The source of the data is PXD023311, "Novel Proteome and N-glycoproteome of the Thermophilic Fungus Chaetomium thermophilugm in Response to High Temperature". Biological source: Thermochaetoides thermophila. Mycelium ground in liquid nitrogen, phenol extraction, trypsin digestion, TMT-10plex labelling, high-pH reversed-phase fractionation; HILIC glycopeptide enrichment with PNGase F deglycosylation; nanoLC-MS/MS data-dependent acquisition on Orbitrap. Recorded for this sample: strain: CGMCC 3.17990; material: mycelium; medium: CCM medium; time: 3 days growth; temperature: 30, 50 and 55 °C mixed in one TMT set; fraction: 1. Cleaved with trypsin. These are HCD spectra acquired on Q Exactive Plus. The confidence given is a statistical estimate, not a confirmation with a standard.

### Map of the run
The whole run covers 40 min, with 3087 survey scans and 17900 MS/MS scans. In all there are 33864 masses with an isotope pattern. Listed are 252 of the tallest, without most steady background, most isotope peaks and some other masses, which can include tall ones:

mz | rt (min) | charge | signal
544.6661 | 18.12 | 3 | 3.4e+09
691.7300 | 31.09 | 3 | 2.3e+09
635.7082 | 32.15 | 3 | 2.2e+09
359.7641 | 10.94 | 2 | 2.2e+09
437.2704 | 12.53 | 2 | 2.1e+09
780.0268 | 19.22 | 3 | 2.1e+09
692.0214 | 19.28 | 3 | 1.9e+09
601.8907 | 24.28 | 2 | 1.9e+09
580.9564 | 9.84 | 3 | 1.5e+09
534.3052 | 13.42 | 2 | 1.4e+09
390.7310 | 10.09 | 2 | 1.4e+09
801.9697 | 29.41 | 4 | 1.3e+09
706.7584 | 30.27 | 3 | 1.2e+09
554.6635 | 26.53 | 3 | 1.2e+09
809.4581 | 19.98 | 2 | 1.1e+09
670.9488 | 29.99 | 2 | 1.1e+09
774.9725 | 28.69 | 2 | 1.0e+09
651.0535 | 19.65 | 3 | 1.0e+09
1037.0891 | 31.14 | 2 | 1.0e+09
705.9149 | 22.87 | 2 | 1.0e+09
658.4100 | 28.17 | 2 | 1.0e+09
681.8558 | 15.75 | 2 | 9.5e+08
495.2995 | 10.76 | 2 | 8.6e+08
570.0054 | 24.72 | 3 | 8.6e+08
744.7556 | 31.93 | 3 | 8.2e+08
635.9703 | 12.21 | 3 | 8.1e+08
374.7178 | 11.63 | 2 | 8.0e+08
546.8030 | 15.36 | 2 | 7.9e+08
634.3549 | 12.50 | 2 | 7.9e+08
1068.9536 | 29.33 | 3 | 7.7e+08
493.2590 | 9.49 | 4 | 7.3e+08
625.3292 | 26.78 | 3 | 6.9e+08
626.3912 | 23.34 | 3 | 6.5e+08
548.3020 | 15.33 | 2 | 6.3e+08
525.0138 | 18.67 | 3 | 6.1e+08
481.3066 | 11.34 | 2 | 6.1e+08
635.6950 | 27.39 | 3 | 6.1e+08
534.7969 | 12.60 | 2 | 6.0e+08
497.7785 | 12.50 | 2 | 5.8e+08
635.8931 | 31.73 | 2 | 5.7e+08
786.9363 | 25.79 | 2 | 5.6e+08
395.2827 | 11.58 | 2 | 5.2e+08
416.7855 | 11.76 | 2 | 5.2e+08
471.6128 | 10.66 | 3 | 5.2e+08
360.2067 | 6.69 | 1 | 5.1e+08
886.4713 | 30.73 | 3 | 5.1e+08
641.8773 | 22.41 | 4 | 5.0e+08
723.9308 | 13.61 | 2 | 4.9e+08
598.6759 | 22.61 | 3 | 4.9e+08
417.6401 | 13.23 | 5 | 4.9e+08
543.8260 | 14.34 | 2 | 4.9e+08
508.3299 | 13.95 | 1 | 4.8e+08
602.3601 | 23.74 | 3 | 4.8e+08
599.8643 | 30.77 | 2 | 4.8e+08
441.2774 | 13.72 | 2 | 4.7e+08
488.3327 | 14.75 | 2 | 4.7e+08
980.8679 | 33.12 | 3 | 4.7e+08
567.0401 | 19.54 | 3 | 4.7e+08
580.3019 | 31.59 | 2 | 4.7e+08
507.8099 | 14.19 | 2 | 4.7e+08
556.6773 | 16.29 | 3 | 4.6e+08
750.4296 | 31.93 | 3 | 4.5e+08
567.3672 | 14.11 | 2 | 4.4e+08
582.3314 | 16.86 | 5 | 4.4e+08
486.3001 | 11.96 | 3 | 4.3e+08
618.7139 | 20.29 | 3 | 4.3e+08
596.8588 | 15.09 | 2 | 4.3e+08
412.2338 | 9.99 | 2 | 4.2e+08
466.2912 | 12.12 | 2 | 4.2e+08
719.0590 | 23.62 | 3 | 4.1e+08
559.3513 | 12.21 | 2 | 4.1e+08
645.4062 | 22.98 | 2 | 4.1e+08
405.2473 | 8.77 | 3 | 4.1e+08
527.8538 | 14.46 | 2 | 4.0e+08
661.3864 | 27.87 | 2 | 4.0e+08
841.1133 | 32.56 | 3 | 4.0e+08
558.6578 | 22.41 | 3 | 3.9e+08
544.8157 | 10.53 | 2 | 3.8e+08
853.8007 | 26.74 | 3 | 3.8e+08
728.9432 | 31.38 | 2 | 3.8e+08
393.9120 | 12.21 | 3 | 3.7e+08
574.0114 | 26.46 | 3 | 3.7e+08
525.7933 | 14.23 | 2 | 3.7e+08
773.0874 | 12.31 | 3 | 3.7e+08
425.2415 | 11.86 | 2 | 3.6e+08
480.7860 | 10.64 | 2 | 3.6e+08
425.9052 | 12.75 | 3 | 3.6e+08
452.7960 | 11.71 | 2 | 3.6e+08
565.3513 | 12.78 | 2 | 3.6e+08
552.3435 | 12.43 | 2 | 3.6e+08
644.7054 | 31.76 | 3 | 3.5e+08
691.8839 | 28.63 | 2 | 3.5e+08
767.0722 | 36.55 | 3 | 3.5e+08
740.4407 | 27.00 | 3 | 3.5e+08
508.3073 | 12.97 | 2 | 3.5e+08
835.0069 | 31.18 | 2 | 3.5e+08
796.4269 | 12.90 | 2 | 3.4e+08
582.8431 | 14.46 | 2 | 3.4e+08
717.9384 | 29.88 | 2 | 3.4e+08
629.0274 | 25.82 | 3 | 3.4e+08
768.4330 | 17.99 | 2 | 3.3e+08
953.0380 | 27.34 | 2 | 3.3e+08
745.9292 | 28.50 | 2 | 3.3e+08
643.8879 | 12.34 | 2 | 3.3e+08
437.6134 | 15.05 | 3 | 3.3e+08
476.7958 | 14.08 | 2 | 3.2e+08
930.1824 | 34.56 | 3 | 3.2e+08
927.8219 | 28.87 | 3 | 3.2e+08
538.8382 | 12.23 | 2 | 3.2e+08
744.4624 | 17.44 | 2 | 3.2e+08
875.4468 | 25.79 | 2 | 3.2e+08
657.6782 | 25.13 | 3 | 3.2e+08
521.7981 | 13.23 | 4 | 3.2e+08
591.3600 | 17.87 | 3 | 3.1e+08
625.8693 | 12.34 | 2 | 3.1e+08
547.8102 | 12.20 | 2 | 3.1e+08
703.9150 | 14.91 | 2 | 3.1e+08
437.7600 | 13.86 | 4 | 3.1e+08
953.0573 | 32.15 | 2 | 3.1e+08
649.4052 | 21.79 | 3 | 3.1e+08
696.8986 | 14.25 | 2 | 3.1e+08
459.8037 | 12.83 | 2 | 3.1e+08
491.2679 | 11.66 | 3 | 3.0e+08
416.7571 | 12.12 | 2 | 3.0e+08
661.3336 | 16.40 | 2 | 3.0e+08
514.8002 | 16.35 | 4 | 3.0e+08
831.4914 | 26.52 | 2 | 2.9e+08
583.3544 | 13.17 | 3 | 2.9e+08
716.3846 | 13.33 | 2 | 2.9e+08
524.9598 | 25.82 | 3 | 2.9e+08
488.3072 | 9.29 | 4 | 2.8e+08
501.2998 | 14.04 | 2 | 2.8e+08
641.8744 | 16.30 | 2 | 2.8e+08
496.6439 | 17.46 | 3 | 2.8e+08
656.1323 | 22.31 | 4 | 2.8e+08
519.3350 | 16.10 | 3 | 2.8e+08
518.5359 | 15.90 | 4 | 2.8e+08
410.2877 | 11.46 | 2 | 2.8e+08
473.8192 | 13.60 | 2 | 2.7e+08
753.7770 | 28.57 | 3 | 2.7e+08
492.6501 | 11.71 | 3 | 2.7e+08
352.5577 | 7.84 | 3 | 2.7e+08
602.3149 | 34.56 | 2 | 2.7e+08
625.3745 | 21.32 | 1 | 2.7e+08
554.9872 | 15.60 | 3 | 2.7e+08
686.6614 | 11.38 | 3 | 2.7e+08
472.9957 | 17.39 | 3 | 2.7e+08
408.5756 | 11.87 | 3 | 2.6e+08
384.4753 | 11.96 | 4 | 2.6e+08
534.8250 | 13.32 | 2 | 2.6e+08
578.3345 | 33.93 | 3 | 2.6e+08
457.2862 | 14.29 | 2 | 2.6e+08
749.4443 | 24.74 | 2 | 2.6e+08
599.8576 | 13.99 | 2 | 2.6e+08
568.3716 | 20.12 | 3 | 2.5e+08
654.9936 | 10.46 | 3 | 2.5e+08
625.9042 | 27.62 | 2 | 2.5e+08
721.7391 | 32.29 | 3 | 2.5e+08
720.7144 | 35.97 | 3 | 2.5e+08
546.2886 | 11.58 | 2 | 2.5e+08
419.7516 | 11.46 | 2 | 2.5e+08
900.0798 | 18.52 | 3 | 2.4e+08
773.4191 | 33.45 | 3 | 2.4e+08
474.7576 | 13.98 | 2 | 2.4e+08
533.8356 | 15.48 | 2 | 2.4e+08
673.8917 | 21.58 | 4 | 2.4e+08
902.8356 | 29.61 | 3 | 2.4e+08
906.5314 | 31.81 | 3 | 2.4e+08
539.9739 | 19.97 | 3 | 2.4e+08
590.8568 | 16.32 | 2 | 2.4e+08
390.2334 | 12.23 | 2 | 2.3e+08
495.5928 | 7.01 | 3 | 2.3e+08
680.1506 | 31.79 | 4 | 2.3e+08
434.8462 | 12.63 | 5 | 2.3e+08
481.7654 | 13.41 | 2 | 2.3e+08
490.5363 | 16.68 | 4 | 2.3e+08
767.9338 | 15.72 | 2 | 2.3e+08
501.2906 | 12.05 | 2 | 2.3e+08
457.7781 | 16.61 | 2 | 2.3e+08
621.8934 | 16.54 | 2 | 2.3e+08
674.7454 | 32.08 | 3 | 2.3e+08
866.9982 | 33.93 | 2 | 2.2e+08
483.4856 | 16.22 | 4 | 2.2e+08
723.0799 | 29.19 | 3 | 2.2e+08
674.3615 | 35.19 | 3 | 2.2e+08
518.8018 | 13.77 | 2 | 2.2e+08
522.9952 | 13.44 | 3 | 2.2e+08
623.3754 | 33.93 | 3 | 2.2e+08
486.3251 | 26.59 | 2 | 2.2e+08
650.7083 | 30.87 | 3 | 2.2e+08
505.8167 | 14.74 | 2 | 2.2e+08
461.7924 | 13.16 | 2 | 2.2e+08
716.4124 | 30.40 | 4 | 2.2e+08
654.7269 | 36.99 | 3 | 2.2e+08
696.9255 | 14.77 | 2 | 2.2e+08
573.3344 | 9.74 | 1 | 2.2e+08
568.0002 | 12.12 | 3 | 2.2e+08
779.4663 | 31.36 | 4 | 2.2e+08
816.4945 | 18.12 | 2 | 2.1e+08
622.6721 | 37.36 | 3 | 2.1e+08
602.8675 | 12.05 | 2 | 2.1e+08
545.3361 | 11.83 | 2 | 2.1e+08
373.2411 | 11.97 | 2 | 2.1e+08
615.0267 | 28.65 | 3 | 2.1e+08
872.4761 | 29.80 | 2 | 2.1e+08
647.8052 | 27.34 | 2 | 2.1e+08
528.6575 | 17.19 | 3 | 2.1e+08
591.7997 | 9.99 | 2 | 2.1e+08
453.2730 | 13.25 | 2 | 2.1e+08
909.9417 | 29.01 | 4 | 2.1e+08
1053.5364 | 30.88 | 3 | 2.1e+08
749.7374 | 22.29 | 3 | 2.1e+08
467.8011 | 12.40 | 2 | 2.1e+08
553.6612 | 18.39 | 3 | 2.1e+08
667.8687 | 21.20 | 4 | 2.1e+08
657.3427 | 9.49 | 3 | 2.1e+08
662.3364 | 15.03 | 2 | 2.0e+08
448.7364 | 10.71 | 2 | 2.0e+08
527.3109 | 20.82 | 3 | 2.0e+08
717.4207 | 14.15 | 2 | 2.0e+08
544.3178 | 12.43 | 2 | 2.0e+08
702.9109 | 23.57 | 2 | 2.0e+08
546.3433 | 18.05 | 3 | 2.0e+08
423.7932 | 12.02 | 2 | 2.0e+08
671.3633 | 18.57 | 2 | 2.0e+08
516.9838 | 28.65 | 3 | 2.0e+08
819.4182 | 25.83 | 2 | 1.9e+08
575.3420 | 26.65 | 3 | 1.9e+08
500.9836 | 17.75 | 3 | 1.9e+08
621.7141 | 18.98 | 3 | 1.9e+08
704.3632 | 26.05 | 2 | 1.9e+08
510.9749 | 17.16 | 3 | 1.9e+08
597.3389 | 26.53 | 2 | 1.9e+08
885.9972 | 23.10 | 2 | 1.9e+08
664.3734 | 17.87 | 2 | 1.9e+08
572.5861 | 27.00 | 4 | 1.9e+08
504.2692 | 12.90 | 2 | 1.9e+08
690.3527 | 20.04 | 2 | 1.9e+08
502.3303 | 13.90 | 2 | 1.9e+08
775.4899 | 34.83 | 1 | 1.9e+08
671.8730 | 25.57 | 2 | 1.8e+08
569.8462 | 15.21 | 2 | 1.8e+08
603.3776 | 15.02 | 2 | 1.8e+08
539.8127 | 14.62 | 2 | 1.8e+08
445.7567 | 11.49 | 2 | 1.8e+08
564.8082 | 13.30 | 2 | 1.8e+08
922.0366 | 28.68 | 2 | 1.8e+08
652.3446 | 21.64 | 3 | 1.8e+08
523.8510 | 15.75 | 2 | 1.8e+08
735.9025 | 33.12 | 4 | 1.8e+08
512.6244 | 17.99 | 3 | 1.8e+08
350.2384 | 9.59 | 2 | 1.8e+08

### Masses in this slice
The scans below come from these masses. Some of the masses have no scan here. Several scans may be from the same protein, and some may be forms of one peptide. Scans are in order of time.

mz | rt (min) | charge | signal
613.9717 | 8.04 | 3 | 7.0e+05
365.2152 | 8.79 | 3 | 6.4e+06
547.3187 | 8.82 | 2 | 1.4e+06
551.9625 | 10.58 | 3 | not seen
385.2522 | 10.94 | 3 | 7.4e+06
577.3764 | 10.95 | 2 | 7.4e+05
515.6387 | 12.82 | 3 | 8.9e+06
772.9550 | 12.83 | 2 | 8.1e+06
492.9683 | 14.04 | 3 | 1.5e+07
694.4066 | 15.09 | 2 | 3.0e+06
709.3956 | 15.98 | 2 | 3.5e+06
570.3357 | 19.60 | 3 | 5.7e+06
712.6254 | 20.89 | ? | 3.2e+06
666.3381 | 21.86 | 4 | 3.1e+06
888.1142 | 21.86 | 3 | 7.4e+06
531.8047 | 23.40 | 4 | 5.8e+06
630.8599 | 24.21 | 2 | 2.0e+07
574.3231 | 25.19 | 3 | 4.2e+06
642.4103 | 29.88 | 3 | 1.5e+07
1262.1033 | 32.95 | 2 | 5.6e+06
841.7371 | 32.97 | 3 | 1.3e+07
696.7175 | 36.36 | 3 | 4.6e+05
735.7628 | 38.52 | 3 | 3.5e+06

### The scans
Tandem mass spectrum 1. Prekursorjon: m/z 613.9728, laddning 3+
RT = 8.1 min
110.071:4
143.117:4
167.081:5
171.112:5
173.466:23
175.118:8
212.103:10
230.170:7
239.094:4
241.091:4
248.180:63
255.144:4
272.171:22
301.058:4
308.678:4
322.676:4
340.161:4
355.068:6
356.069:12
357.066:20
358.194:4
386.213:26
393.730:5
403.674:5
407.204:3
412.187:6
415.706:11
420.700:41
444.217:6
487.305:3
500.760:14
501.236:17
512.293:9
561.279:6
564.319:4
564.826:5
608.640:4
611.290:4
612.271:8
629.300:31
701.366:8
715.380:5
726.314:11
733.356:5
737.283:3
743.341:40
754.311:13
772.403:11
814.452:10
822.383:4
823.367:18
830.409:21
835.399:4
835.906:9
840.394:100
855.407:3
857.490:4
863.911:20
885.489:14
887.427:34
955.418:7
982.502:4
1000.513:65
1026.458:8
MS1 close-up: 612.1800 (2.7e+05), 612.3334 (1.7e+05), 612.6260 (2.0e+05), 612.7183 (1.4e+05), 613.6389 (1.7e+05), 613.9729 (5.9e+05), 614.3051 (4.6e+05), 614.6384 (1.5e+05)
Proposed peptide: (+229.16)-LGPSTEADPNQDNPR [99%]
Source protein: Tyrosinase copper-binding domain-containing protein (CTHT_0018720, G0S2W4, Chaetomium thermophilum)
Explained peaks:
175.118	y1
272.171	y2
386.213	y3
501.236	y4
629.300	y5
743.341	y6
840.394	y7
420.700	y7++
955.418	y8
1026.458	y9
814.452	b6
885.489	b7
1000.513	b8
255.144	y2-NH3
611.290	y5-H2O
612.271	y5-NH3
726.314	y6-NH3
822.383	y7-H2O
823.367	y7-NH3
412.187	y7-NH3++
982.502	b8-H2O
857.490	a7
212.103	int(PN)
340.161	int(PNQ)
230.170	intact tag

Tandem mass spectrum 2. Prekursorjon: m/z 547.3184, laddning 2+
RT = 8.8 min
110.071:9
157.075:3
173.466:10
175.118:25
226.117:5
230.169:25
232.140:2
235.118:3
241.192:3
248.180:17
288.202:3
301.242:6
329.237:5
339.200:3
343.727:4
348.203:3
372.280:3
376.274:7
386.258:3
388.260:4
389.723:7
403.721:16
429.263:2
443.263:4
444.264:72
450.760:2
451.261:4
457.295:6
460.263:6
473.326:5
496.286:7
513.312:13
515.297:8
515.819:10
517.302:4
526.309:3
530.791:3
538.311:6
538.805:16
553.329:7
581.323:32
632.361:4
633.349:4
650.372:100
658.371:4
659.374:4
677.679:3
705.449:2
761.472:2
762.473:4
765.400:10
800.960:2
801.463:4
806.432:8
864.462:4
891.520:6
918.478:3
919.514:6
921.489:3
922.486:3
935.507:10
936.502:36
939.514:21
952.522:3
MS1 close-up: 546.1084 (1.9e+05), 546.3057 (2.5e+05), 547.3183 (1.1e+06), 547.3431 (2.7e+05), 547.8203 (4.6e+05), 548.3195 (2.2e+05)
Proposed peptide: (+229.16)-VDHPQLR [95%]
Source protein: F-box domain-containing protein (CTHT_0046600, G0S9P2, Chaetomium thermophilum)
Explained peaks:
175.118	y1
288.202	y2
513.312	y4
650.372	y5
765.400	y6
329.237	b1
444.264	b2
581.323	b3
806.432	b5
403.721	b5++
919.514	b6
460.263	b6++
496.286	y4-NH3
633.349	y5-NH3
451.261	b6-H2O++
301.242	a1
553.329	a3
891.520	a6
538.311	precursor-H2O++
538.805	precursor-NH3++
226.117	int(PQ)
235.118	int(HP)
339.200	int(PQL)
110.071	immonium H
230.169	intact tag

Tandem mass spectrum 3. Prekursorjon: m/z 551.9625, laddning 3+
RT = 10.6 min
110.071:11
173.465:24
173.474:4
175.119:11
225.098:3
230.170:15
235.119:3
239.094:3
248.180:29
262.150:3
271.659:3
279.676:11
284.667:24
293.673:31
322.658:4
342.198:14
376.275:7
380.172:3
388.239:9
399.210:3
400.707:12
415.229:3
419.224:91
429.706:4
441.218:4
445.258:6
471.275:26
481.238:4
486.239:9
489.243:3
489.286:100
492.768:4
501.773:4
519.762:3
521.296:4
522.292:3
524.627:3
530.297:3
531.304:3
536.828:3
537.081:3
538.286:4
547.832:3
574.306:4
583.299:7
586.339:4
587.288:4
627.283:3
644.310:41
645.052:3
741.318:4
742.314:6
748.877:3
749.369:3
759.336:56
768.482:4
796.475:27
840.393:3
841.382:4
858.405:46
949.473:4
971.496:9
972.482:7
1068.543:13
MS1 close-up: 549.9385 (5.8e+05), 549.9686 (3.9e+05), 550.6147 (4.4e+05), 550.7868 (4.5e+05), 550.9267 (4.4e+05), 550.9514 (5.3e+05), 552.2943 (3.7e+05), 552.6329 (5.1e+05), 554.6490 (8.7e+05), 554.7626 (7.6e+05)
Proposed peptide: (+229.16)-SATPPIVN(+0.98)GTSHSR [99%]
Source protein: F-box domain-containing protein (CTHT_0046600, G0S9P2, Chaetomium thermophilum)
Explained peaks:
175.119	y1
262.150	y2
399.210	y3
486.239	y4
587.288	y5
644.310	y6
322.658	y6++
759.336	y7
380.172	y7++
858.405	y8
429.706	y8++
971.496	y9
1068.543	y10
583.299	y11++
388.239	b2
489.286	b3
586.339	b4
796.475	b6
627.283	y6-NH3
742.314	y7-NH3
840.393	y8-H2O
841.382	y8-NH3
471.275	b3-H2O
768.482	a6
225.098	int(SH)
522.292	int(PPIVN(+0.98))
110.071	immonium H
230.170	intact tag

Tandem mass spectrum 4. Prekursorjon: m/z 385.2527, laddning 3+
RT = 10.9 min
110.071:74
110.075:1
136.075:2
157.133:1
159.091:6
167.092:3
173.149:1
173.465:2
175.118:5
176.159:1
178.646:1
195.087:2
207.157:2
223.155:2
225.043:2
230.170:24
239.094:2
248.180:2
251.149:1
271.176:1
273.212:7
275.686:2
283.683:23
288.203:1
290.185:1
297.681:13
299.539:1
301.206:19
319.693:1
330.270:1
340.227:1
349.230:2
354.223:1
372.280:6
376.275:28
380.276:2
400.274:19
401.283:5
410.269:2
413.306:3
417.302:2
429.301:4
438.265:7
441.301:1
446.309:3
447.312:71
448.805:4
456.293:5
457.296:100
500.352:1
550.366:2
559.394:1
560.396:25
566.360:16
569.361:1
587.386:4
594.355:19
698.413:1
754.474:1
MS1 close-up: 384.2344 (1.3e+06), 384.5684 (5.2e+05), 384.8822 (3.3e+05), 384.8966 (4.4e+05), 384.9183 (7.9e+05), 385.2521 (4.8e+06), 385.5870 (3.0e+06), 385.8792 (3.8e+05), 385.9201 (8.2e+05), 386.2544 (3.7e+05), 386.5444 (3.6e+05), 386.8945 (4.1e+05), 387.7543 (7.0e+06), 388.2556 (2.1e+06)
Proposed peptide: (+229.16)-AVGHLAK(+229.16) [99%]
Source protein: Hydrolase-like protein (CTHT_0016580, G0S2A8, Chaetomium thermophilum)
Explained peaks:
376.275	y1
447.312	y2
560.396	y3
349.230	y4++
754.474	y5
301.206	b1
400.274	b2
457.296	b3
594.355	b4
297.681	b4++
354.223	b5++
273.212	a1
372.280	a2
429.301	a3
566.360	a4
167.092	int(GH-CO)
195.087	int(GH)
223.155	int(HL-CO)
251.149	int(HL)
110.071	immonium H
230.170	intact tag

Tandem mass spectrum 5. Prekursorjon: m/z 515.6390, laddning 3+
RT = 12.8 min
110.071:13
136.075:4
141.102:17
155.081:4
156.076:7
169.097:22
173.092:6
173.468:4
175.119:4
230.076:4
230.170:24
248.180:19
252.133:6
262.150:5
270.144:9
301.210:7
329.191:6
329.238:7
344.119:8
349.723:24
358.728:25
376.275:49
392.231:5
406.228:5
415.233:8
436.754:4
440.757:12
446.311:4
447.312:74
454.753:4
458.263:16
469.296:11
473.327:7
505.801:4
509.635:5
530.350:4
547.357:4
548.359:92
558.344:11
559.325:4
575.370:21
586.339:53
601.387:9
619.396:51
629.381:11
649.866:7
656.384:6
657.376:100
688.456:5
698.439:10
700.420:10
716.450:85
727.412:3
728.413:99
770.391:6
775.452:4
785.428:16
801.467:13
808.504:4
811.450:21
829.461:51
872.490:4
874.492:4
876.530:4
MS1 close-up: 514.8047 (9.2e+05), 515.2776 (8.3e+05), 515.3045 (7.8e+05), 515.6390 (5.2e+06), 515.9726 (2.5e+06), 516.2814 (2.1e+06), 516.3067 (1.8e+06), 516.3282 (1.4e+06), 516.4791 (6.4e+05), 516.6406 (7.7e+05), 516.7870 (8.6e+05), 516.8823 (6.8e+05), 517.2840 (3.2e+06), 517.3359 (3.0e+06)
Proposed peptide: (+229.16)-VGEAAATPATAK(+229.16) [99%]
Source protein: Putative pre-mRNA splicing factor (CTHT_0011550, G0S0X2, Chaetomium thermophilum)
Explained peaks:
376.275	y1
447.312	y2
548.359	y3
619.396	y4
716.450	y5
358.728	y5++
406.228	y11+++
329.238	b1
586.339	b4
657.376	b5
728.413	b6
829.461	b7
530.350	y3-H2O
601.387	y4-H2O
698.439	y5-H2O
349.723	y5-H2O++
811.450	b7-H2O
558.344	a4
629.381	a5
700.420	a6
801.467	a7
509.635	precursor-H2O+++
141.102	int(PA-CO)
155.081	int(AT-H2O)
169.097	int(PA)
173.092	int(AT)
252.133	int(ATP-H2O)
270.144	int(ATP)
230.170	intact tag

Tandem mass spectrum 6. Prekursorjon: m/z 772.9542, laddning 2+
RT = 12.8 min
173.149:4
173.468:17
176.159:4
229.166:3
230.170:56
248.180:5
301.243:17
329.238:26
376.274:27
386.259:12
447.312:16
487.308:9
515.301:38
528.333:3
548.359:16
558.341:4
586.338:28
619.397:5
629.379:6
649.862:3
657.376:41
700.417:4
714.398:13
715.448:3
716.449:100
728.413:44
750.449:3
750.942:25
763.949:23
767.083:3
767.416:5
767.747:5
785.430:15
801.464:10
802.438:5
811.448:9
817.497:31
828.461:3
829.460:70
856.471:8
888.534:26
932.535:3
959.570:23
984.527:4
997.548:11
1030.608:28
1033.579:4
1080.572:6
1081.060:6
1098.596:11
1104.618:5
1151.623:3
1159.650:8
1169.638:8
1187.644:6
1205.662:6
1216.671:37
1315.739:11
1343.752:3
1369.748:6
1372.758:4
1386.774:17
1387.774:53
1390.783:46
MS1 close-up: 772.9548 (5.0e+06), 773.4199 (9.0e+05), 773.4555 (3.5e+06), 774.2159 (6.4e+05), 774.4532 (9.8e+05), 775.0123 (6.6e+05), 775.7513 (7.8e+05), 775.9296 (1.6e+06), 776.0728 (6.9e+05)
The same neutral mass as scan 5, in a different charge state and at about the same time. Recurring here: scan 5's b5, b6, b7, y1, y2, y3, y4 and y5.
Proposed peptide: (+229.16)-VGEAAATPATAK(+229.16) [99%]
Source protein: Putative pre-mRNA splicing factor (CTHT_0011550, G0S0X2, Chaetomium thermophilum)
Explained peaks:
376.274	y1
447.312	y2
548.359	y3
619.397	y4
716.449	y5
817.497	y6
888.534	y7
959.570	y8
1030.608	y9
1159.650	y10
1216.671	y11
329.238	b1
386.259	b2
515.301	b3
586.338	b4
657.376	b5
728.413	b6
829.460	b7
997.548	b9
1098.596	b10
1169.638	b11
811.448	b7-H2O
1151.623	b11-H2O
301.243	a1
487.308	a3
558.341	a4
629.379	a5
700.417	a6
801.464	a7
763.949	precursor-H2O++
230.170	intact tag

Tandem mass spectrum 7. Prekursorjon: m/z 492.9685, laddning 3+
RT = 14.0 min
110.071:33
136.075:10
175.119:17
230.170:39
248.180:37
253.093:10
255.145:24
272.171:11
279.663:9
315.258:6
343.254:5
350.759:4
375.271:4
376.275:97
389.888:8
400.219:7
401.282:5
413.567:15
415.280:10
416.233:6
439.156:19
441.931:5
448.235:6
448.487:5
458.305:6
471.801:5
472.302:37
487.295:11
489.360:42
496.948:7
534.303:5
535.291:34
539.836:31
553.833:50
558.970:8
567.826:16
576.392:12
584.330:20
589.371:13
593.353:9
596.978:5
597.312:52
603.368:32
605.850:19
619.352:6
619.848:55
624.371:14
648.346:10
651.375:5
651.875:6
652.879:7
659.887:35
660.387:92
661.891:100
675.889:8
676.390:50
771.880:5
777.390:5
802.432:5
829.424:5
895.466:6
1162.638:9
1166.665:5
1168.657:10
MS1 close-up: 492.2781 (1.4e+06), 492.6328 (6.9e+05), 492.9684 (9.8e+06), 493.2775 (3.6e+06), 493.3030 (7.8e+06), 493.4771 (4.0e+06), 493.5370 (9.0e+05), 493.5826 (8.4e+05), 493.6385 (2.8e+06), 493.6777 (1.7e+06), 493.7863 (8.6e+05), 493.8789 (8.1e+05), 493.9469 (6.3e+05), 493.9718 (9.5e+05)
Proposed peptide: (+229.16)-IK(+229.16)ENYVPR [99%]
Source protein: Putative pre-mRNA splicing factor (CTHT_0011550, G0S0X2, Chaetomium thermophilum)
Explained peaks:
175.119	y1
272.171	y2
534.303	y4
648.346	y5
777.390	y6
567.826	y7++
343.254	b1
350.759	b2++
415.280	b3++
472.302	b4++
553.833	b5++
603.368	b6++
255.145	y2-NH3
315.258	a1
487.295	precursor-NH3+++
136.075	immonium Y
230.170	intact tag

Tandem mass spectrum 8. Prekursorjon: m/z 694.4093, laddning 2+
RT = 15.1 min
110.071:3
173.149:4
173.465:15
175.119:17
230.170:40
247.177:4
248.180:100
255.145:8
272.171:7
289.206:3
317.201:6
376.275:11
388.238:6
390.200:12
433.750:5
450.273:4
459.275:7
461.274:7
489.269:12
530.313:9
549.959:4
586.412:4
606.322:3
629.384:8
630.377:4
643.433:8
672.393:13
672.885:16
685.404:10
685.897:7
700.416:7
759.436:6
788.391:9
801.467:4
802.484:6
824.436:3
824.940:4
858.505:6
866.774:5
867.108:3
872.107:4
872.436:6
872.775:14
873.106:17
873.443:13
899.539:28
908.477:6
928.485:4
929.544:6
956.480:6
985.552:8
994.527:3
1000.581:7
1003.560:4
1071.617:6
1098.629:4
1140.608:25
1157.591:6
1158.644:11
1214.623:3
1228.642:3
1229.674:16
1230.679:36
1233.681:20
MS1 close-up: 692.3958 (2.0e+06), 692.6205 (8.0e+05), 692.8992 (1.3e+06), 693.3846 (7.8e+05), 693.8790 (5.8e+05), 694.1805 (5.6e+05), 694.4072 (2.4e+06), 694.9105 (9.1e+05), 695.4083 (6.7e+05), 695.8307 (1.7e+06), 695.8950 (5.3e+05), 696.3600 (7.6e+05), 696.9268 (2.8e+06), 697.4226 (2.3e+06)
Proposed peptide: (+229.16)-SAAAVATTTIPR [99%]
Source protein: Coenzyme Q-binding protein COQ10 START domain-containing protein (CTHT_0066720, G0SGL1, Chaetomium thermophilum)
Explained peaks:
175.119	y1
272.171	y2
759.436	y7
858.505	y8
929.544	y9
1000.581	y10
1071.617	y11
317.201	b1
388.238	b2
459.275	b3
530.313	b4
629.384	b5
700.416	b6
801.467	b7
1003.560	b9
255.145	y2-NH3
985.552	b9-H2O
1098.629	b10-H2O
289.206	a1
685.404	precursor-H2O++
685.897	precursor-NH3++
230.170	intact tag

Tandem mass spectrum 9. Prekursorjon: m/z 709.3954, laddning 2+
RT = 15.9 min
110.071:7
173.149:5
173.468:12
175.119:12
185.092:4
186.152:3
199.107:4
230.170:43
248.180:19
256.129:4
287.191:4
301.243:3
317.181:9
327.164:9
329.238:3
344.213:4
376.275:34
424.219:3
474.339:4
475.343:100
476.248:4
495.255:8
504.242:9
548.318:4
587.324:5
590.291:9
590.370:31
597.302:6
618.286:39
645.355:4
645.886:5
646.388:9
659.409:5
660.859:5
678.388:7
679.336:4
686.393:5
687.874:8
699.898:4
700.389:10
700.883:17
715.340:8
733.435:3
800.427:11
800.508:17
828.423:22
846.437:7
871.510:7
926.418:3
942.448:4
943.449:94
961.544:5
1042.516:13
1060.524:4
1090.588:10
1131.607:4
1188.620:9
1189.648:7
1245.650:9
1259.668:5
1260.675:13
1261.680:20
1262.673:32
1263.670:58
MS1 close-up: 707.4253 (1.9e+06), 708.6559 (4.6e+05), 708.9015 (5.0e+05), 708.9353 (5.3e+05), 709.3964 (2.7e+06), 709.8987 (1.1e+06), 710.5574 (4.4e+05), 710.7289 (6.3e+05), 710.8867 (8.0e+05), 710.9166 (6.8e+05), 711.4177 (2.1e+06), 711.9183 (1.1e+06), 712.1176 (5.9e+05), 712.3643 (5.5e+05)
Proposed peptide: (+229.16)-GGC(+57.02)NPLN(+0.98)VK(+229.16) [99%]
Source protein: Tyrosinase copper-binding domain-containing protein (CTHT_0018720, G0S2W4, Chaetomium thermophilum)
Explained peaks:
376.275	y1
475.343	y2
590.370	y3
800.508	y5
1131.607	y8
287.191	b1
344.213	b2
504.242	b3
618.286	b4
715.340	b5
828.423	b6
943.449	b7
1042.516	b8
926.418	b7-NH3
476.248	a3
590.291	a4
800.427	a6
700.389	precursor-H2O++
700.883	precursor-NH3++
230.170	intact tag

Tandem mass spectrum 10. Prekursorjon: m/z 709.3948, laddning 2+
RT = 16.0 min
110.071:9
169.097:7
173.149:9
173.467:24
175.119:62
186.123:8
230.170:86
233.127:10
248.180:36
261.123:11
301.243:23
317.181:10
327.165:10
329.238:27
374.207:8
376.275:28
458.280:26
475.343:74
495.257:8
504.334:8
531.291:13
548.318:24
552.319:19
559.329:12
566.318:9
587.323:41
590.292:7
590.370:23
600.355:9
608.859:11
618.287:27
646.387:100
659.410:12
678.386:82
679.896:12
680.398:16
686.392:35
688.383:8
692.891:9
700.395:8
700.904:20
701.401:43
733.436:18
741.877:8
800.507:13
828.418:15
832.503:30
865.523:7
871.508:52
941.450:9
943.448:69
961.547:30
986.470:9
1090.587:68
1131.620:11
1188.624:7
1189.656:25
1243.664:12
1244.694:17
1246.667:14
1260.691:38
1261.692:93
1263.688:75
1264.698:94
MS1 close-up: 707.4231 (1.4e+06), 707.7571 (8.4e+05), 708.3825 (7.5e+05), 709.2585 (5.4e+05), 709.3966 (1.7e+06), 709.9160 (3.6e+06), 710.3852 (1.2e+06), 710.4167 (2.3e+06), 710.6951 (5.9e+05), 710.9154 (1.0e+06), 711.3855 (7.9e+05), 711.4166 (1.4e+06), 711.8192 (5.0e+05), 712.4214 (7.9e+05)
Same precursor as scan 9 and at about the same time. The peaks in common include scan 9's b4, b6, b7, y1, y2, y3 and y5.
Proposed peptide: (+229.16)-GGC(+57.02)NPLN(+0.98)VK(+229.16) [99%]
Source protein: Tyrosinase copper-binding domain-containing protein (CTHT_0018720, G0S2W4, Chaetomium thermophilum)
Explained peaks:
376.275	y1
475.343	y2
590.370	y3
800.507	y5
618.287	b4
828.418	b6
943.448	b7
590.292	a4
700.395	precursor-H2O++
230.170	intact tag

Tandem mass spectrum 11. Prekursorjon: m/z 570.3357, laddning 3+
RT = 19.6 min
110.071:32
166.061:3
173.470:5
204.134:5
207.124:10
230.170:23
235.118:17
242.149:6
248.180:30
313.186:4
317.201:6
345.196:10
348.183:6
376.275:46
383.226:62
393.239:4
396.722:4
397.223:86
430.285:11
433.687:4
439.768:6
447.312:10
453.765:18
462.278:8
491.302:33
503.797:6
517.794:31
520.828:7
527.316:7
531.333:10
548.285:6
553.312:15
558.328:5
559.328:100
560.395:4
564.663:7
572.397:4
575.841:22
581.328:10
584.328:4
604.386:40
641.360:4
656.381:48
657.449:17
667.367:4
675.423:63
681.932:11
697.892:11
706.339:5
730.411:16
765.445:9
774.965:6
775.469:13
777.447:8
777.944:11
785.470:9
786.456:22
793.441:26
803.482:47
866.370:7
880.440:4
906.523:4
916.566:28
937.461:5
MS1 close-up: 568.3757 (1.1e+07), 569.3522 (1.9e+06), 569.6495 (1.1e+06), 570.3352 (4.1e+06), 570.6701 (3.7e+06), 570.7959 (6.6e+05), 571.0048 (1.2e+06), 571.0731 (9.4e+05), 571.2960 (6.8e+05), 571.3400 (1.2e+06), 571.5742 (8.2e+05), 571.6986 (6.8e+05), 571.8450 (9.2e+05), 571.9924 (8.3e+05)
Proposed peptide: (+229.16)-SIEPHLQALDK(+229.16) [99%]
Source protein: glutamate--tRNA ligase (CTHT_0024950, G0S5P0, Chaetomium thermophilum)
Explained peaks:
376.275	y1
491.302	y2
604.386	y3
675.423	y4
803.482	y5
916.566	y6
527.316	y7++
575.841	y8++
317.201	b1
430.285	b2
559.328	b3
656.381	b4
793.441	b5
397.223	b5++
906.523	b6
453.765	b6++
517.794	b7++
553.312	b8++
667.367	b10++
785.470	y5-H2O
786.456	y5-NH3
393.239	y5-H2O++
531.333	a3
765.445	a5
564.663	precursor-NH3+++
207.124	int(PH-CO)
235.118	int(PH)
242.149	int(LQ)
313.186	int(LQA)
110.071	immonium H
230.170	intact tag

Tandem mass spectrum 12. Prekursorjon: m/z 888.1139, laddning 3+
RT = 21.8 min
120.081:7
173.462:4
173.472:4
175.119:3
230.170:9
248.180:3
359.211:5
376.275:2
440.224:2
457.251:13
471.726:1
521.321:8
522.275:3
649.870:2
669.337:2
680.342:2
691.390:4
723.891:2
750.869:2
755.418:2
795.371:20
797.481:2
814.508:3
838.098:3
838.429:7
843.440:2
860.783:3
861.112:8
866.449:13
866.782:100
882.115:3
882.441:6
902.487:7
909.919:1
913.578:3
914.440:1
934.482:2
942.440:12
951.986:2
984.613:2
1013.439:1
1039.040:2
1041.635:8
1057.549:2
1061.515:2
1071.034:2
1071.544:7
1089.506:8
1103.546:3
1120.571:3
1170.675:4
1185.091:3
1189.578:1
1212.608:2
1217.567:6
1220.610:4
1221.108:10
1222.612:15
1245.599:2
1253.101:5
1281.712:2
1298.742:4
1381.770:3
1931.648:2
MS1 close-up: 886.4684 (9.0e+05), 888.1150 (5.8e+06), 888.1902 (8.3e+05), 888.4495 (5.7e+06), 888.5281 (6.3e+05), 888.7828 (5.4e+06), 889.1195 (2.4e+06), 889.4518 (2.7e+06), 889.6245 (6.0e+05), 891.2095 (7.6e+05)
Proposed peptide: (+229.16)-EYGTDFFQM(+15.99)QEGAVK(+229.16)PGQR [99%]
Source protein: adenine phosphoribosyltransferase (CTHT_0058720, G0SCX6, Chaetomium thermophilum)
Explained peaks:
175.119	y1
457.251	y4
814.508	y5
913.578	y6
984.613	y7
1041.635	y8
521.321	y8++
1170.675	y9
1298.742	y10
649.870	y10++
934.482	y14++
1071.034	y17++
359.211	b1
522.275	b2
680.342	b4
795.371	b5
942.440	b6
1089.506	b7
1217.567	b8
1103.546	b15++
440.224	y4-NH3
797.481	y5-NH3
1281.712	y10-NH3
1381.770	y11-CH4SO
902.487	y14-CH4SO++
1039.040	y17-CH4SO++
914.440	a6
1061.515	a7
1189.578	a8
866.782	precursor-CH4SO+++
882.115	precursor-H2O+++
882.441	precursor-NH3+++
120.081	immonium F
230.170	intact tag

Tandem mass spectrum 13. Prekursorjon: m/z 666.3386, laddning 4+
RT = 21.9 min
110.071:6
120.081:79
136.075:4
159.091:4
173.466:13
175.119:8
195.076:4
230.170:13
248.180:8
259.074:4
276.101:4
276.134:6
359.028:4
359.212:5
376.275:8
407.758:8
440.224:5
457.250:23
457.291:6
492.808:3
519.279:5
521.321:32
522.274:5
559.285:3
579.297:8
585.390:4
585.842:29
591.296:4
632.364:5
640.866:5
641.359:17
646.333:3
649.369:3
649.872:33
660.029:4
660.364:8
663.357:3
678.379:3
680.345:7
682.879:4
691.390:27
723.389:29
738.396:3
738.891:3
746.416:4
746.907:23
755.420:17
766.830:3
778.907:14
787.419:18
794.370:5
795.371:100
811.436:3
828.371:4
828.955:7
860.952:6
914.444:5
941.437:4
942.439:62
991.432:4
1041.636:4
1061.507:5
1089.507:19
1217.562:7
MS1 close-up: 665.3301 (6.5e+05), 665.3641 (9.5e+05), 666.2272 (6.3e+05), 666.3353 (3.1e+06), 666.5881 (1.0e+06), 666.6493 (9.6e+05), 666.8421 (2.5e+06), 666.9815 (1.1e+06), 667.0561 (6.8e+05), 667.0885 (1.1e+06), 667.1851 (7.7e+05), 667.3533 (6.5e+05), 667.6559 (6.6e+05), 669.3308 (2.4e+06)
Same neutral mass as scan 12, at another charge and at about the same time. Shared peaks include scan 12's b6, b7, b8, y1, y4, y8, y8++ and y10++.
Proposed peptide: (+229.16)-EYGTDFFQM(+15.99)QEGAVK(+229.16)PGQR [99%]
Source protein: adenine phosphoribosyltransferase (CTHT_0058720, G0SCX6, Chaetomium thermophilum)
Explained peaks:
175.119	y1
457.250	y4
407.758	y5++
457.291	y6++
492.808	y7++
1041.636	y8
521.321	y8++
585.842	y9++
649.872	y10++
723.389	y11++
787.419	y12++
860.952	y13++
359.212	b1
522.274	b2
579.297	b3
680.345	b4
795.371	b5
942.439	b6
1089.507	b7
1217.562	b8
440.224	y4-NH3
640.866	y10-H2O++
641.359	y10-NH3++
691.390	y11-CH4SO++
755.420	y12-CH4SO++
778.907	y12-NH3++
828.955	y13-CH4SO++
914.444	a6
1061.507	a7
276.101	int(QM(+15.99))
276.134	int(FQ)
585.390	int(GAVK(+229.16))
120.081	immonium F
136.075	immonium Y
230.170	intact tag

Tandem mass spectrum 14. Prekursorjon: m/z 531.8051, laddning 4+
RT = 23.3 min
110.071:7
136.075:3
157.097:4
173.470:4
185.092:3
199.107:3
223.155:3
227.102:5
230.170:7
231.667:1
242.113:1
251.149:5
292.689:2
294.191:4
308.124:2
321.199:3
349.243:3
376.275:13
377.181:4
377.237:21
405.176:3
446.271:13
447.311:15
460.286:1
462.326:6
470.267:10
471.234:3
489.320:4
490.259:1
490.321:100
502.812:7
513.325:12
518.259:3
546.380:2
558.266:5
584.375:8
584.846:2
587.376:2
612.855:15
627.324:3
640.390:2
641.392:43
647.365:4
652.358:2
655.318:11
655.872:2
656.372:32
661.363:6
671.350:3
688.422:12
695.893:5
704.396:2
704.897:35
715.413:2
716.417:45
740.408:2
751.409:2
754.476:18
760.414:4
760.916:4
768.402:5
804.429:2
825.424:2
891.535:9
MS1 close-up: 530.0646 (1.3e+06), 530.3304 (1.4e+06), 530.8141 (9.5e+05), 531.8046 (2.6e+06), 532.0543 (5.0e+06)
Proposed peptide: (+229.16)-FLPEPSGYLHIGHAK(+229.16) [99%]
Source protein: glutamate--tRNA ligase (CTHT_0024950, G0S5P0, Chaetomium thermophilum)
Explained peaks:
376.275	y1
447.311	y2
584.375	y3
292.689	y3++
641.392	y4
321.199	y4++
754.476	y5
891.535	y6
446.271	y6++
502.812	y7++
612.855	y9++
656.372	y10++
704.897	y11++
470.267	y11+++
377.237	b1
490.321	b2
587.376	b3
716.417	b4
647.365	y10-H2O++
695.893	y11-H2O++
760.414	y12-H2O++
349.243	a1
462.326	a2
688.422	a4
157.097	int(PS-CO)
185.092	int(PS)
199.107	int(PE-CO)
223.155	int(LH-CO)
227.102	int(PE)
242.113	int(PSG)
251.149	int(LH)
308.124	int(SGY)
405.176	int(PSGY)
471.234	int(GYLH)
518.259	int(PSGYL)
655.318	int(PSGYLH)
110.071	immonium H
136.075	immonium Y
230.170	intact tag
760.916	y12-H2O++ isotope

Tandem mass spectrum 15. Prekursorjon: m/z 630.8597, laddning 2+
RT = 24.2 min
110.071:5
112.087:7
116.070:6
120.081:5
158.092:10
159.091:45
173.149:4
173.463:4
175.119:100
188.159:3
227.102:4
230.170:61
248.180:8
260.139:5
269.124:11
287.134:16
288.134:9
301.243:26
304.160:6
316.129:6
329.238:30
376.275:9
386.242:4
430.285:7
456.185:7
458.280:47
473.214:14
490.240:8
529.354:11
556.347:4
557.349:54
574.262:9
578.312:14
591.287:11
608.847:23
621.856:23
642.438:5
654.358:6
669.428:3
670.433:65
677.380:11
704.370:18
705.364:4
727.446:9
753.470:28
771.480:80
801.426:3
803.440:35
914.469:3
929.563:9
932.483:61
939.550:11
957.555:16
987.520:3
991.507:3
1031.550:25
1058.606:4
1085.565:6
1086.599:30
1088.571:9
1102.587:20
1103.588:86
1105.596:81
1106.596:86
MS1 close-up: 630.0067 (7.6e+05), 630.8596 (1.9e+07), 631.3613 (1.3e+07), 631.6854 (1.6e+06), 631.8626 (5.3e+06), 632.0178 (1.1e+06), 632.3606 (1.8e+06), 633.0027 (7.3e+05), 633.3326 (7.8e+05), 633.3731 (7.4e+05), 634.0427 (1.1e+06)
Proposed peptide: (+229.16)-VEVITWER [99%]
Source protein: Ubiquinone biosynthesis protein (CTHT_0048540, G0SB15, Chaetomium thermophilum)
Explained peaks:
175.119	y1
304.160	y2
490.240	y3
591.287	y4
704.370	y5
803.440	y6
932.483	y7
329.238	b1
458.280	b2
557.349	b3
670.433	b4
771.480	b5
957.555	b6
1086.599	b7
158.092	y1-NH3
287.134	y2-NH3
473.214	y3-NH3
574.262	y4-NH3
914.469	y7-H2O
753.470	b5-H2O
939.550	b6-H2O
301.243	a1
430.285	a2
529.354	a3
642.438	a4
929.563	a6
1058.606	a7
621.856	precursor-H2O++
260.139	int(TW-CO)
288.134	int(TW)
316.129	int(WE)
112.087	immonium R-NH3
159.091	immonium W
230.170	intact tag

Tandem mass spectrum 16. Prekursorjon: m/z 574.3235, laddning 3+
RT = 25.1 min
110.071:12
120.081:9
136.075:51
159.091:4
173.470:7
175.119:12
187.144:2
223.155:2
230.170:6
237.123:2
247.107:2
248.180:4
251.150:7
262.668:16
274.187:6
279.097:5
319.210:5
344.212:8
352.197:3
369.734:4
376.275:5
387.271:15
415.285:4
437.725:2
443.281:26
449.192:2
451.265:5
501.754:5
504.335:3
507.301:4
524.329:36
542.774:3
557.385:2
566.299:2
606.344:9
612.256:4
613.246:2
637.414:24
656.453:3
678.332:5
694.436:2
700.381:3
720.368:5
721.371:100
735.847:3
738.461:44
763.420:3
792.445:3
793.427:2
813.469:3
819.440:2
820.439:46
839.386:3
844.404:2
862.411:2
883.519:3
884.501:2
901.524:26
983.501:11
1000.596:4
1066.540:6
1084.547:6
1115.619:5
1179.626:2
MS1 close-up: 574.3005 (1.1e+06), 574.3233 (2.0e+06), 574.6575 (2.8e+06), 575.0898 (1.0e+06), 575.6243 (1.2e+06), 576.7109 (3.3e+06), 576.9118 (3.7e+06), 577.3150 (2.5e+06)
Proposed peptide: (+229.16)-NVYDVYTLHLVR [99%]
Source protein: Cullin-1 (CTHT_0039150, G0S3W8, Chaetomium thermophilum)
Explained peaks:
175.119	y1
274.187	y2
387.271	y3
524.329	y4
262.668	y4++
637.414	y5
319.210	y5++
738.461	y6
369.734	y6++
901.524	y7
451.265	y7++
1000.596	y8
1115.619	y9
344.212	b1
443.281	b2
606.344	b3
721.371	b4
820.439	b5
983.501	b6
1084.547	b7
507.301	y4-NH3
883.519	y7-H2O
884.501	y7-NH3
1066.540	b7-H2O
1179.626	b8-H2O
415.285	a2
792.445	a5
223.155	int(LH-CO)
251.150	int(LH)
279.097	int(YD)
352.197	int(TLH)
110.071	immonium H
136.075	immonium Y
230.170	intact tag

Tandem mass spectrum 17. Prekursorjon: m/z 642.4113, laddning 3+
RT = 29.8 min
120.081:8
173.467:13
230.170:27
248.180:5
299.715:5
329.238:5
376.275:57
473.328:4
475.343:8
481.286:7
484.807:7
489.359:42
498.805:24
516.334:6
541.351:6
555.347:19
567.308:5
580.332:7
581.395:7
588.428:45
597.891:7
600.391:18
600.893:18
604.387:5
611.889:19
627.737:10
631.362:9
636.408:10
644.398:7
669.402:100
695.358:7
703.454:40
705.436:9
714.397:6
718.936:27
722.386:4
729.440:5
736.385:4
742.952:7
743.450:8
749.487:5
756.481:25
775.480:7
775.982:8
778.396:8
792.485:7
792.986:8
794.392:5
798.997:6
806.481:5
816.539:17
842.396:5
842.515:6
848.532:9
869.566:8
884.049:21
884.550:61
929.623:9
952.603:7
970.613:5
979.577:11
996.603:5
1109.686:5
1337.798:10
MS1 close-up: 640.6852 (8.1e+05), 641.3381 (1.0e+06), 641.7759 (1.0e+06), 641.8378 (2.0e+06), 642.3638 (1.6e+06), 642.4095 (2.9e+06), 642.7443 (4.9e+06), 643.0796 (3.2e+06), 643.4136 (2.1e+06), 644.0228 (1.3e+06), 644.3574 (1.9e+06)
Proposed peptide: (+229.16)-VIRPATELLDVIK(+229.16) [99%]
Source protein: Putative hmp1 protein (CTHT_0051240, G0SDC0, Chaetomium thermophilum)
Explained peaks:
376.275	y1
489.359	y2
588.428	y3
703.454	y4
816.539	y5
929.623	y6
798.997	y12++
329.238	b1
299.715	b3++
996.603	b7
498.805	b7++
1109.686	b8
555.347	b8++
611.889	b9++
1337.798	b10
669.402	b10++
718.936	b11++
775.480	b12++
581.395	b3-NH3
749.487	b5-NH3
979.577	b7-NH3
636.408	precursor-H2O+++
230.170	intact tag
775.982	b12++ isotope
Likely also present: (+229.16)-IETGVLK(+229.16)PGMVVTFAPSNVTTEVK(+229.16)/5 at m/z 641.77, with y2 475.343, y3 604.387, y4 705.436, y5 806.481, b6 842.515

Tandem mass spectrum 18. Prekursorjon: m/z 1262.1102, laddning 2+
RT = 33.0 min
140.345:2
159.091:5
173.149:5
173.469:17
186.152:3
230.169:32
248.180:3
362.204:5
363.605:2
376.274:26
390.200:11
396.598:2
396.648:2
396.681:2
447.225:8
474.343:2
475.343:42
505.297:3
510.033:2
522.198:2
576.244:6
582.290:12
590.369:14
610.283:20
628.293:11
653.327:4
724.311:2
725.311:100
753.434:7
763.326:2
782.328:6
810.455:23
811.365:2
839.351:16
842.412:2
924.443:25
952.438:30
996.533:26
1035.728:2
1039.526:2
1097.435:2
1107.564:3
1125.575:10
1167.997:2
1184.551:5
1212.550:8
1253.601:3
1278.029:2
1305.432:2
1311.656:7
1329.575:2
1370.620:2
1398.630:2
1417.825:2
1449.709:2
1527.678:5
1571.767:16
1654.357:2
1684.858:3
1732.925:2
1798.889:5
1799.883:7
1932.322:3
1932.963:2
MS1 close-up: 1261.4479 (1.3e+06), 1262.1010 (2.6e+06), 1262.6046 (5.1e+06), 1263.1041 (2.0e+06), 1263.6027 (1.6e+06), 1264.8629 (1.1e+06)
Proposed peptide: (+229.16)-C(+57.02)GYN(+0.98)GGLPYWEWGYDVK(+229.16) [99%]
Source protein: Tyrosinase copper-binding domain-containing protein (CTHT_0018720, G0S2W4, Chaetomium thermophilum)
Explained peaks:
376.274	y1
475.343	y2
590.369	y3
753.434	y4
810.455	y5
996.533	y6
1125.575	y7
1311.656	y8
1571.767	y10
1684.858	y11
1798.889	y13
390.200	b1
447.225	b2
610.283	b3
725.311	b4
782.328	b5
839.351	b6
952.438	b7
1212.550	b9
1398.630	b10
1527.678	b11
1107.564	y7-H2O
362.204	a1
582.290	a3
924.443	a7
1184.551	a9
1253.601	precursor-NH3++
522.198	int(WGYD)
576.244	int(PYWE)
159.091	immonium W
230.169	intact tag
1799.883	y13 isotope

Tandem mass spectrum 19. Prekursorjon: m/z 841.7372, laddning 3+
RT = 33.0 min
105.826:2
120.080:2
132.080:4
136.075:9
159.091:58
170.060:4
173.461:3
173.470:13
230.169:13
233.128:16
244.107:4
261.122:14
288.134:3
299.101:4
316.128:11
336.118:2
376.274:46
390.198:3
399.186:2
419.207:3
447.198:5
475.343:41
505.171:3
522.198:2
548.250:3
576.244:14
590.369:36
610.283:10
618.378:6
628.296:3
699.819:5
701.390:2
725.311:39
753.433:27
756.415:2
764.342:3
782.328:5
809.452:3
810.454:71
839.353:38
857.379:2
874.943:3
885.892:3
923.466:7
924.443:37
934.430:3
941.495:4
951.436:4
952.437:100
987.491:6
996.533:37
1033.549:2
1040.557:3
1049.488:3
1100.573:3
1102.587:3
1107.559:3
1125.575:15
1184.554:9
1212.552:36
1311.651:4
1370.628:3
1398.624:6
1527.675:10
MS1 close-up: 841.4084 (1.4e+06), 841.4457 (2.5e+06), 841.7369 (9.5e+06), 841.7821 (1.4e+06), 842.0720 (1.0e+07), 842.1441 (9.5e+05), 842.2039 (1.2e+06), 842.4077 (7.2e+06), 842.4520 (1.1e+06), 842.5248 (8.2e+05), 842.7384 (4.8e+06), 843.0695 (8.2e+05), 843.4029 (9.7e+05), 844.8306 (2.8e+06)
The same neutral mass as scan 18, in a different charge state and at about the same time. The peaks in common include that scan's y1, y2, y3, y4, y5, y6, y7 and y8.
Proposed peptide: (+229.16)-C(+57.02)GYN(+0.98)GGLPYWEWGYDVK(+229.16) [99%]
Source protein: Tyrosinase copper-binding domain-containing protein (CTHT_0018720, G0S2W4, Chaetomium thermophilum)
Explained peaks:
376.274	y1
475.343	y2
590.369	y3
753.433	y4
810.454	y5
996.533	y6
1125.575	y7
1311.651	y8
390.198	b1
610.283	b3
725.311	b4
782.328	b5
839.353	b6
952.437	b7
1049.488	b8
1212.552	b9
1398.624	b10
1527.675	b11
1107.559	y7-H2O
934.430	b7-H2O
924.443	a7
1184.554	a9
1370.628	a10
233.128	int(PY-CO)
244.107	int(WG)
261.122	int(PY)
288.134	int(WE-CO)
316.128	int(WE)
336.118	int(GYN(+0.98))
522.198	int(WGYD)
576.244	int(PYWE)
136.075	immonium Y
159.091	immonium W
230.169	intact tag

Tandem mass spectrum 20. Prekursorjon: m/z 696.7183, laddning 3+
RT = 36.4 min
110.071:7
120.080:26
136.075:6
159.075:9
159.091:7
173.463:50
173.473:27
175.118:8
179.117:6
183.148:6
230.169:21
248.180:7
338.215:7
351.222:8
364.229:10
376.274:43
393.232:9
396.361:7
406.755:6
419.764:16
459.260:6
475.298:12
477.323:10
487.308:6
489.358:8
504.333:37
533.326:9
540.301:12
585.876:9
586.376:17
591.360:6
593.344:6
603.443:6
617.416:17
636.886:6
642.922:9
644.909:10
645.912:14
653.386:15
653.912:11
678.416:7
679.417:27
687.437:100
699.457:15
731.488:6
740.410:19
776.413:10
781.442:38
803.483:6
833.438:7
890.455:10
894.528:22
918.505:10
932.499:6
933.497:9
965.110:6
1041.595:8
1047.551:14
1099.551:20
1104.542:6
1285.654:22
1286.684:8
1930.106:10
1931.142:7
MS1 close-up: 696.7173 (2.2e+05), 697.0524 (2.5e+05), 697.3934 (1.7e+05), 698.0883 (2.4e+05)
Proposed peptide: (+229.16)-YFIQLFEDE(+57.02)LQK(+229.16) [90%]
Source protein: Tyrosinase copper-binding domain-containing protein (CTHT_0018720, G0S2W4, Chaetomium thermophilum)
Explained peaks:
376.274	y1
504.333	y2
617.416	y3
803.483	y4
918.505	y5
1047.551	y6
393.232	b1
540.301	b2
653.386	b3
781.442	b4
894.528	b5
1041.595	b6
1285.654	b8
487.308	y2-NH3
120.080	immonium F
136.075	immonium Y
230.169	intact tag

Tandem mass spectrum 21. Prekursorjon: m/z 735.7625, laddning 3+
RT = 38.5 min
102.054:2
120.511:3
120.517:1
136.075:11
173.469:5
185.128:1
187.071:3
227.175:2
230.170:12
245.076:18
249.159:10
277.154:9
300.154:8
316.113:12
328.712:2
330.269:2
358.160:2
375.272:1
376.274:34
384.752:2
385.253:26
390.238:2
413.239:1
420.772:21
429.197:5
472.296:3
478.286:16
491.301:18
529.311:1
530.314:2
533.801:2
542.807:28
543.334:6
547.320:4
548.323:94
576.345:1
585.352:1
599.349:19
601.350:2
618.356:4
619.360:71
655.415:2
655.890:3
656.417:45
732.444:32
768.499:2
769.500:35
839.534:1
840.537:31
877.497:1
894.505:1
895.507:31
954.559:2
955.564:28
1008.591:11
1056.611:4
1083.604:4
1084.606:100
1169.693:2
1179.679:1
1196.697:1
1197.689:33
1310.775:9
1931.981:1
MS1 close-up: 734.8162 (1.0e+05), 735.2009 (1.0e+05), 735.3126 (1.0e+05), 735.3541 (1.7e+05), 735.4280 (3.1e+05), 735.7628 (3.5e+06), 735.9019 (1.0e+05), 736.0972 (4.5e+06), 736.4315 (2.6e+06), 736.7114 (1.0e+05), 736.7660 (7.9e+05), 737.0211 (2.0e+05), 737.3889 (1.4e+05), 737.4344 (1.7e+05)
Proposed peptide: (+229.16)-ELALLADEIIYLAGDK(+229.16) [99%]
Source protein: Ubiquinone biosynthesis protein (CTHT_0048540, G0SB15, Chaetomium thermophilum)
Explained peaks:
376.274	y1
491.301	y2
548.323	y3
619.360	y4
732.444	y5
895.507	y6
1008.591	y7
472.296	b2
543.334	b3
656.417	b4
769.500	b5
840.537	b6
955.564	b7
1084.606	b8
1197.689	b9
1310.775	b10
530.314	y3-H2O
601.350	y4-H2O
877.497	y6-H2O
1179.679	b9-H2O
1056.611	a8
1169.693	a9
185.128	int(LA)
187.071	int(AD)
227.175	int(LL)
245.076	int(DE)
249.159	int(IY-CO)
277.154	int(IY)
300.154	int(LAD)
316.113	int(ADE)
358.160	int(DEI)
390.238	int(IIY)
413.239	int(LLAD)
429.197	int(LADE)
102.054	immonium E
136.075	immonium Y
230.170	intact tag

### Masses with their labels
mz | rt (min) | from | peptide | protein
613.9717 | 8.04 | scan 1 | (+229.16)-LGPSTEADPNQDNPR | Tyrosinase copper-binding domain-containing protein (G0S2W4)
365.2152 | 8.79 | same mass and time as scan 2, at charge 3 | (+229.16)-VDHPQLR | F-box domain-containing protein (G0S9P2)
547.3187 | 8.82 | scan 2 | (+229.16)-VDHPQLR | F-box domain-containing protein (G0S9P2)
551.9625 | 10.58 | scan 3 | (+229.16)-SATPPIVN(+0.98)GTSHSR | F-box domain-containing protein (G0S9P2)
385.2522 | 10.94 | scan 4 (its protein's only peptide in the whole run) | (+229.16)-AVGHLAK(+229.16) | Hydrolase-like protein (G0S2A8) (rests on one peptide)
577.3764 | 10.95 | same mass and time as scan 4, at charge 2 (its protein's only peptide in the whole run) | (+229.16)-AVGHLAK(+229.16) | Hydrolase-like protein (G0S2A8) (rests on one peptide)
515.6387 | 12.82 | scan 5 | (+229.16)-VGEAAATPATAK(+229.16) | Putative pre-mRNA splicing factor (G0S0X2)
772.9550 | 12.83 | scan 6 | (+229.16)-VGEAAATPATAK(+229.16) | Putative pre-mRNA splicing factor (G0S0X2)
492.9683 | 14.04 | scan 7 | (+229.16)-IK(+229.16)ENYVPR | Putative pre-mRNA splicing factor (G0S0X2)
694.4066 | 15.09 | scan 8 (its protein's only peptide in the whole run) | (+229.16)-SAAAVATTTIPR | Coenzyme Q-binding protein COQ10 START domain-containing protein (G0SGL1) (rests on one peptide)
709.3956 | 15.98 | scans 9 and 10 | (+229.16)-GGC(+57.02)NPLN(+0.98)VK(+229.16) | Tyrosinase copper-binding domain-containing protein (G0S2W4)
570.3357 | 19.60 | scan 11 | (+229.16)-SIEPHLQALDK(+229.16) | glutamate--tRNA ligase (G0S5P0)
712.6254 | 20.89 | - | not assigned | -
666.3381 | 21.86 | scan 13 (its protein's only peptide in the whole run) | (+229.16)-EYGTDFFQM(+15.99)QEGAVK(+229.16)PGQR | adenine phosphoribosyltransferase (G0SCX6) (rests on one peptide)
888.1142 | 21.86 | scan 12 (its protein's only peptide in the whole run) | (+229.16)-EYGTDFFQM(+15.99)QEGAVK(+229.16)PGQR | adenine phosphoribosyltransferase (G0SCX6) (rests on one peptide)
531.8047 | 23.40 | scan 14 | (+229.16)-FLPEPSGYLHIGHAK(+229.16) | glutamate--tRNA ligase (G0S5P0)
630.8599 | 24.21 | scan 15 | (+229.16)-VEVITWER | Ubiquinone biosynthesis protein (G0SB15)
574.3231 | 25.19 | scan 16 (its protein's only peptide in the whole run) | (+229.16)-NVYDVYTLHLVR | Cullin-1 (G0S3W8) (rests on one peptide)
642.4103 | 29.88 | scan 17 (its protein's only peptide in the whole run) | (+229.16)-VIRPATELLDVIK(+229.16) | Putative hmp1 protein (G0SDC0) (rests on one peptide)
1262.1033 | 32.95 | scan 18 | (+229.16)-C(+57.02)GYN(+0.98)GGLPYWEWGYDVK(+229.16) | Tyrosinase copper-binding domain-containing protein (G0S2W4)
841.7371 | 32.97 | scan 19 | (+229.16)-C(+57.02)GYN(+0.98)GGLPYWEWGYDVK(+229.16) | Tyrosinase copper-binding domain-containing protein (G0S2W4)
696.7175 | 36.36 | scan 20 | (+229.16)-YFIQLFEDE(+57.02)LQK(+229.16) | Tyrosinase copper-binding domain-containing protein (G0S2W4)
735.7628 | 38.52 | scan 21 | (+229.16)-ELALLADEIIYLAGDK(+229.16) | Ubiquinone biosynthesis protein (G0SB15)

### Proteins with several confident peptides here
- Scans 1, 9, 10, 18, 19 and 20: 4 peptides of Tyrosinase copper-binding domain-containing protein (CTHT_0018720, G0S2W4, Chaetomium thermophilum). These scans cover residues 53-61, 129-157 and 219-233 of its 382 residues.
- Scans 2 and 3: 2 peptides of F-box domain-containing protein (CTHT_0046600, G0S9P2, Chaetomium thermophilum). These scans cover residues 528-541 and 656-662 of its 716 residues.
- Scans 5, 6 and 7: 2 peptides of Putative pre-mRNA splicing factor (CTHT_0011550, G0S0X2, Chaetomium thermophilum). These scans cover residues 101-112 and 396-403 of its 534 residues.
- Scans 11 and 14: 2 peptides of glutamate--tRNA ligase (CTHT_0024950, G0S5P0, Chaetomium thermophilum). These scans cover residues 19-29 and 125-139 of its 637 residues.
- Scans 15 and 21: 2 peptides of Ubiquinone biosynthesis protein (CTHT_0048540, G0SB15, Chaetomium thermophilum). These scans cover residues 166-173 and 205-220 of its 298 residues.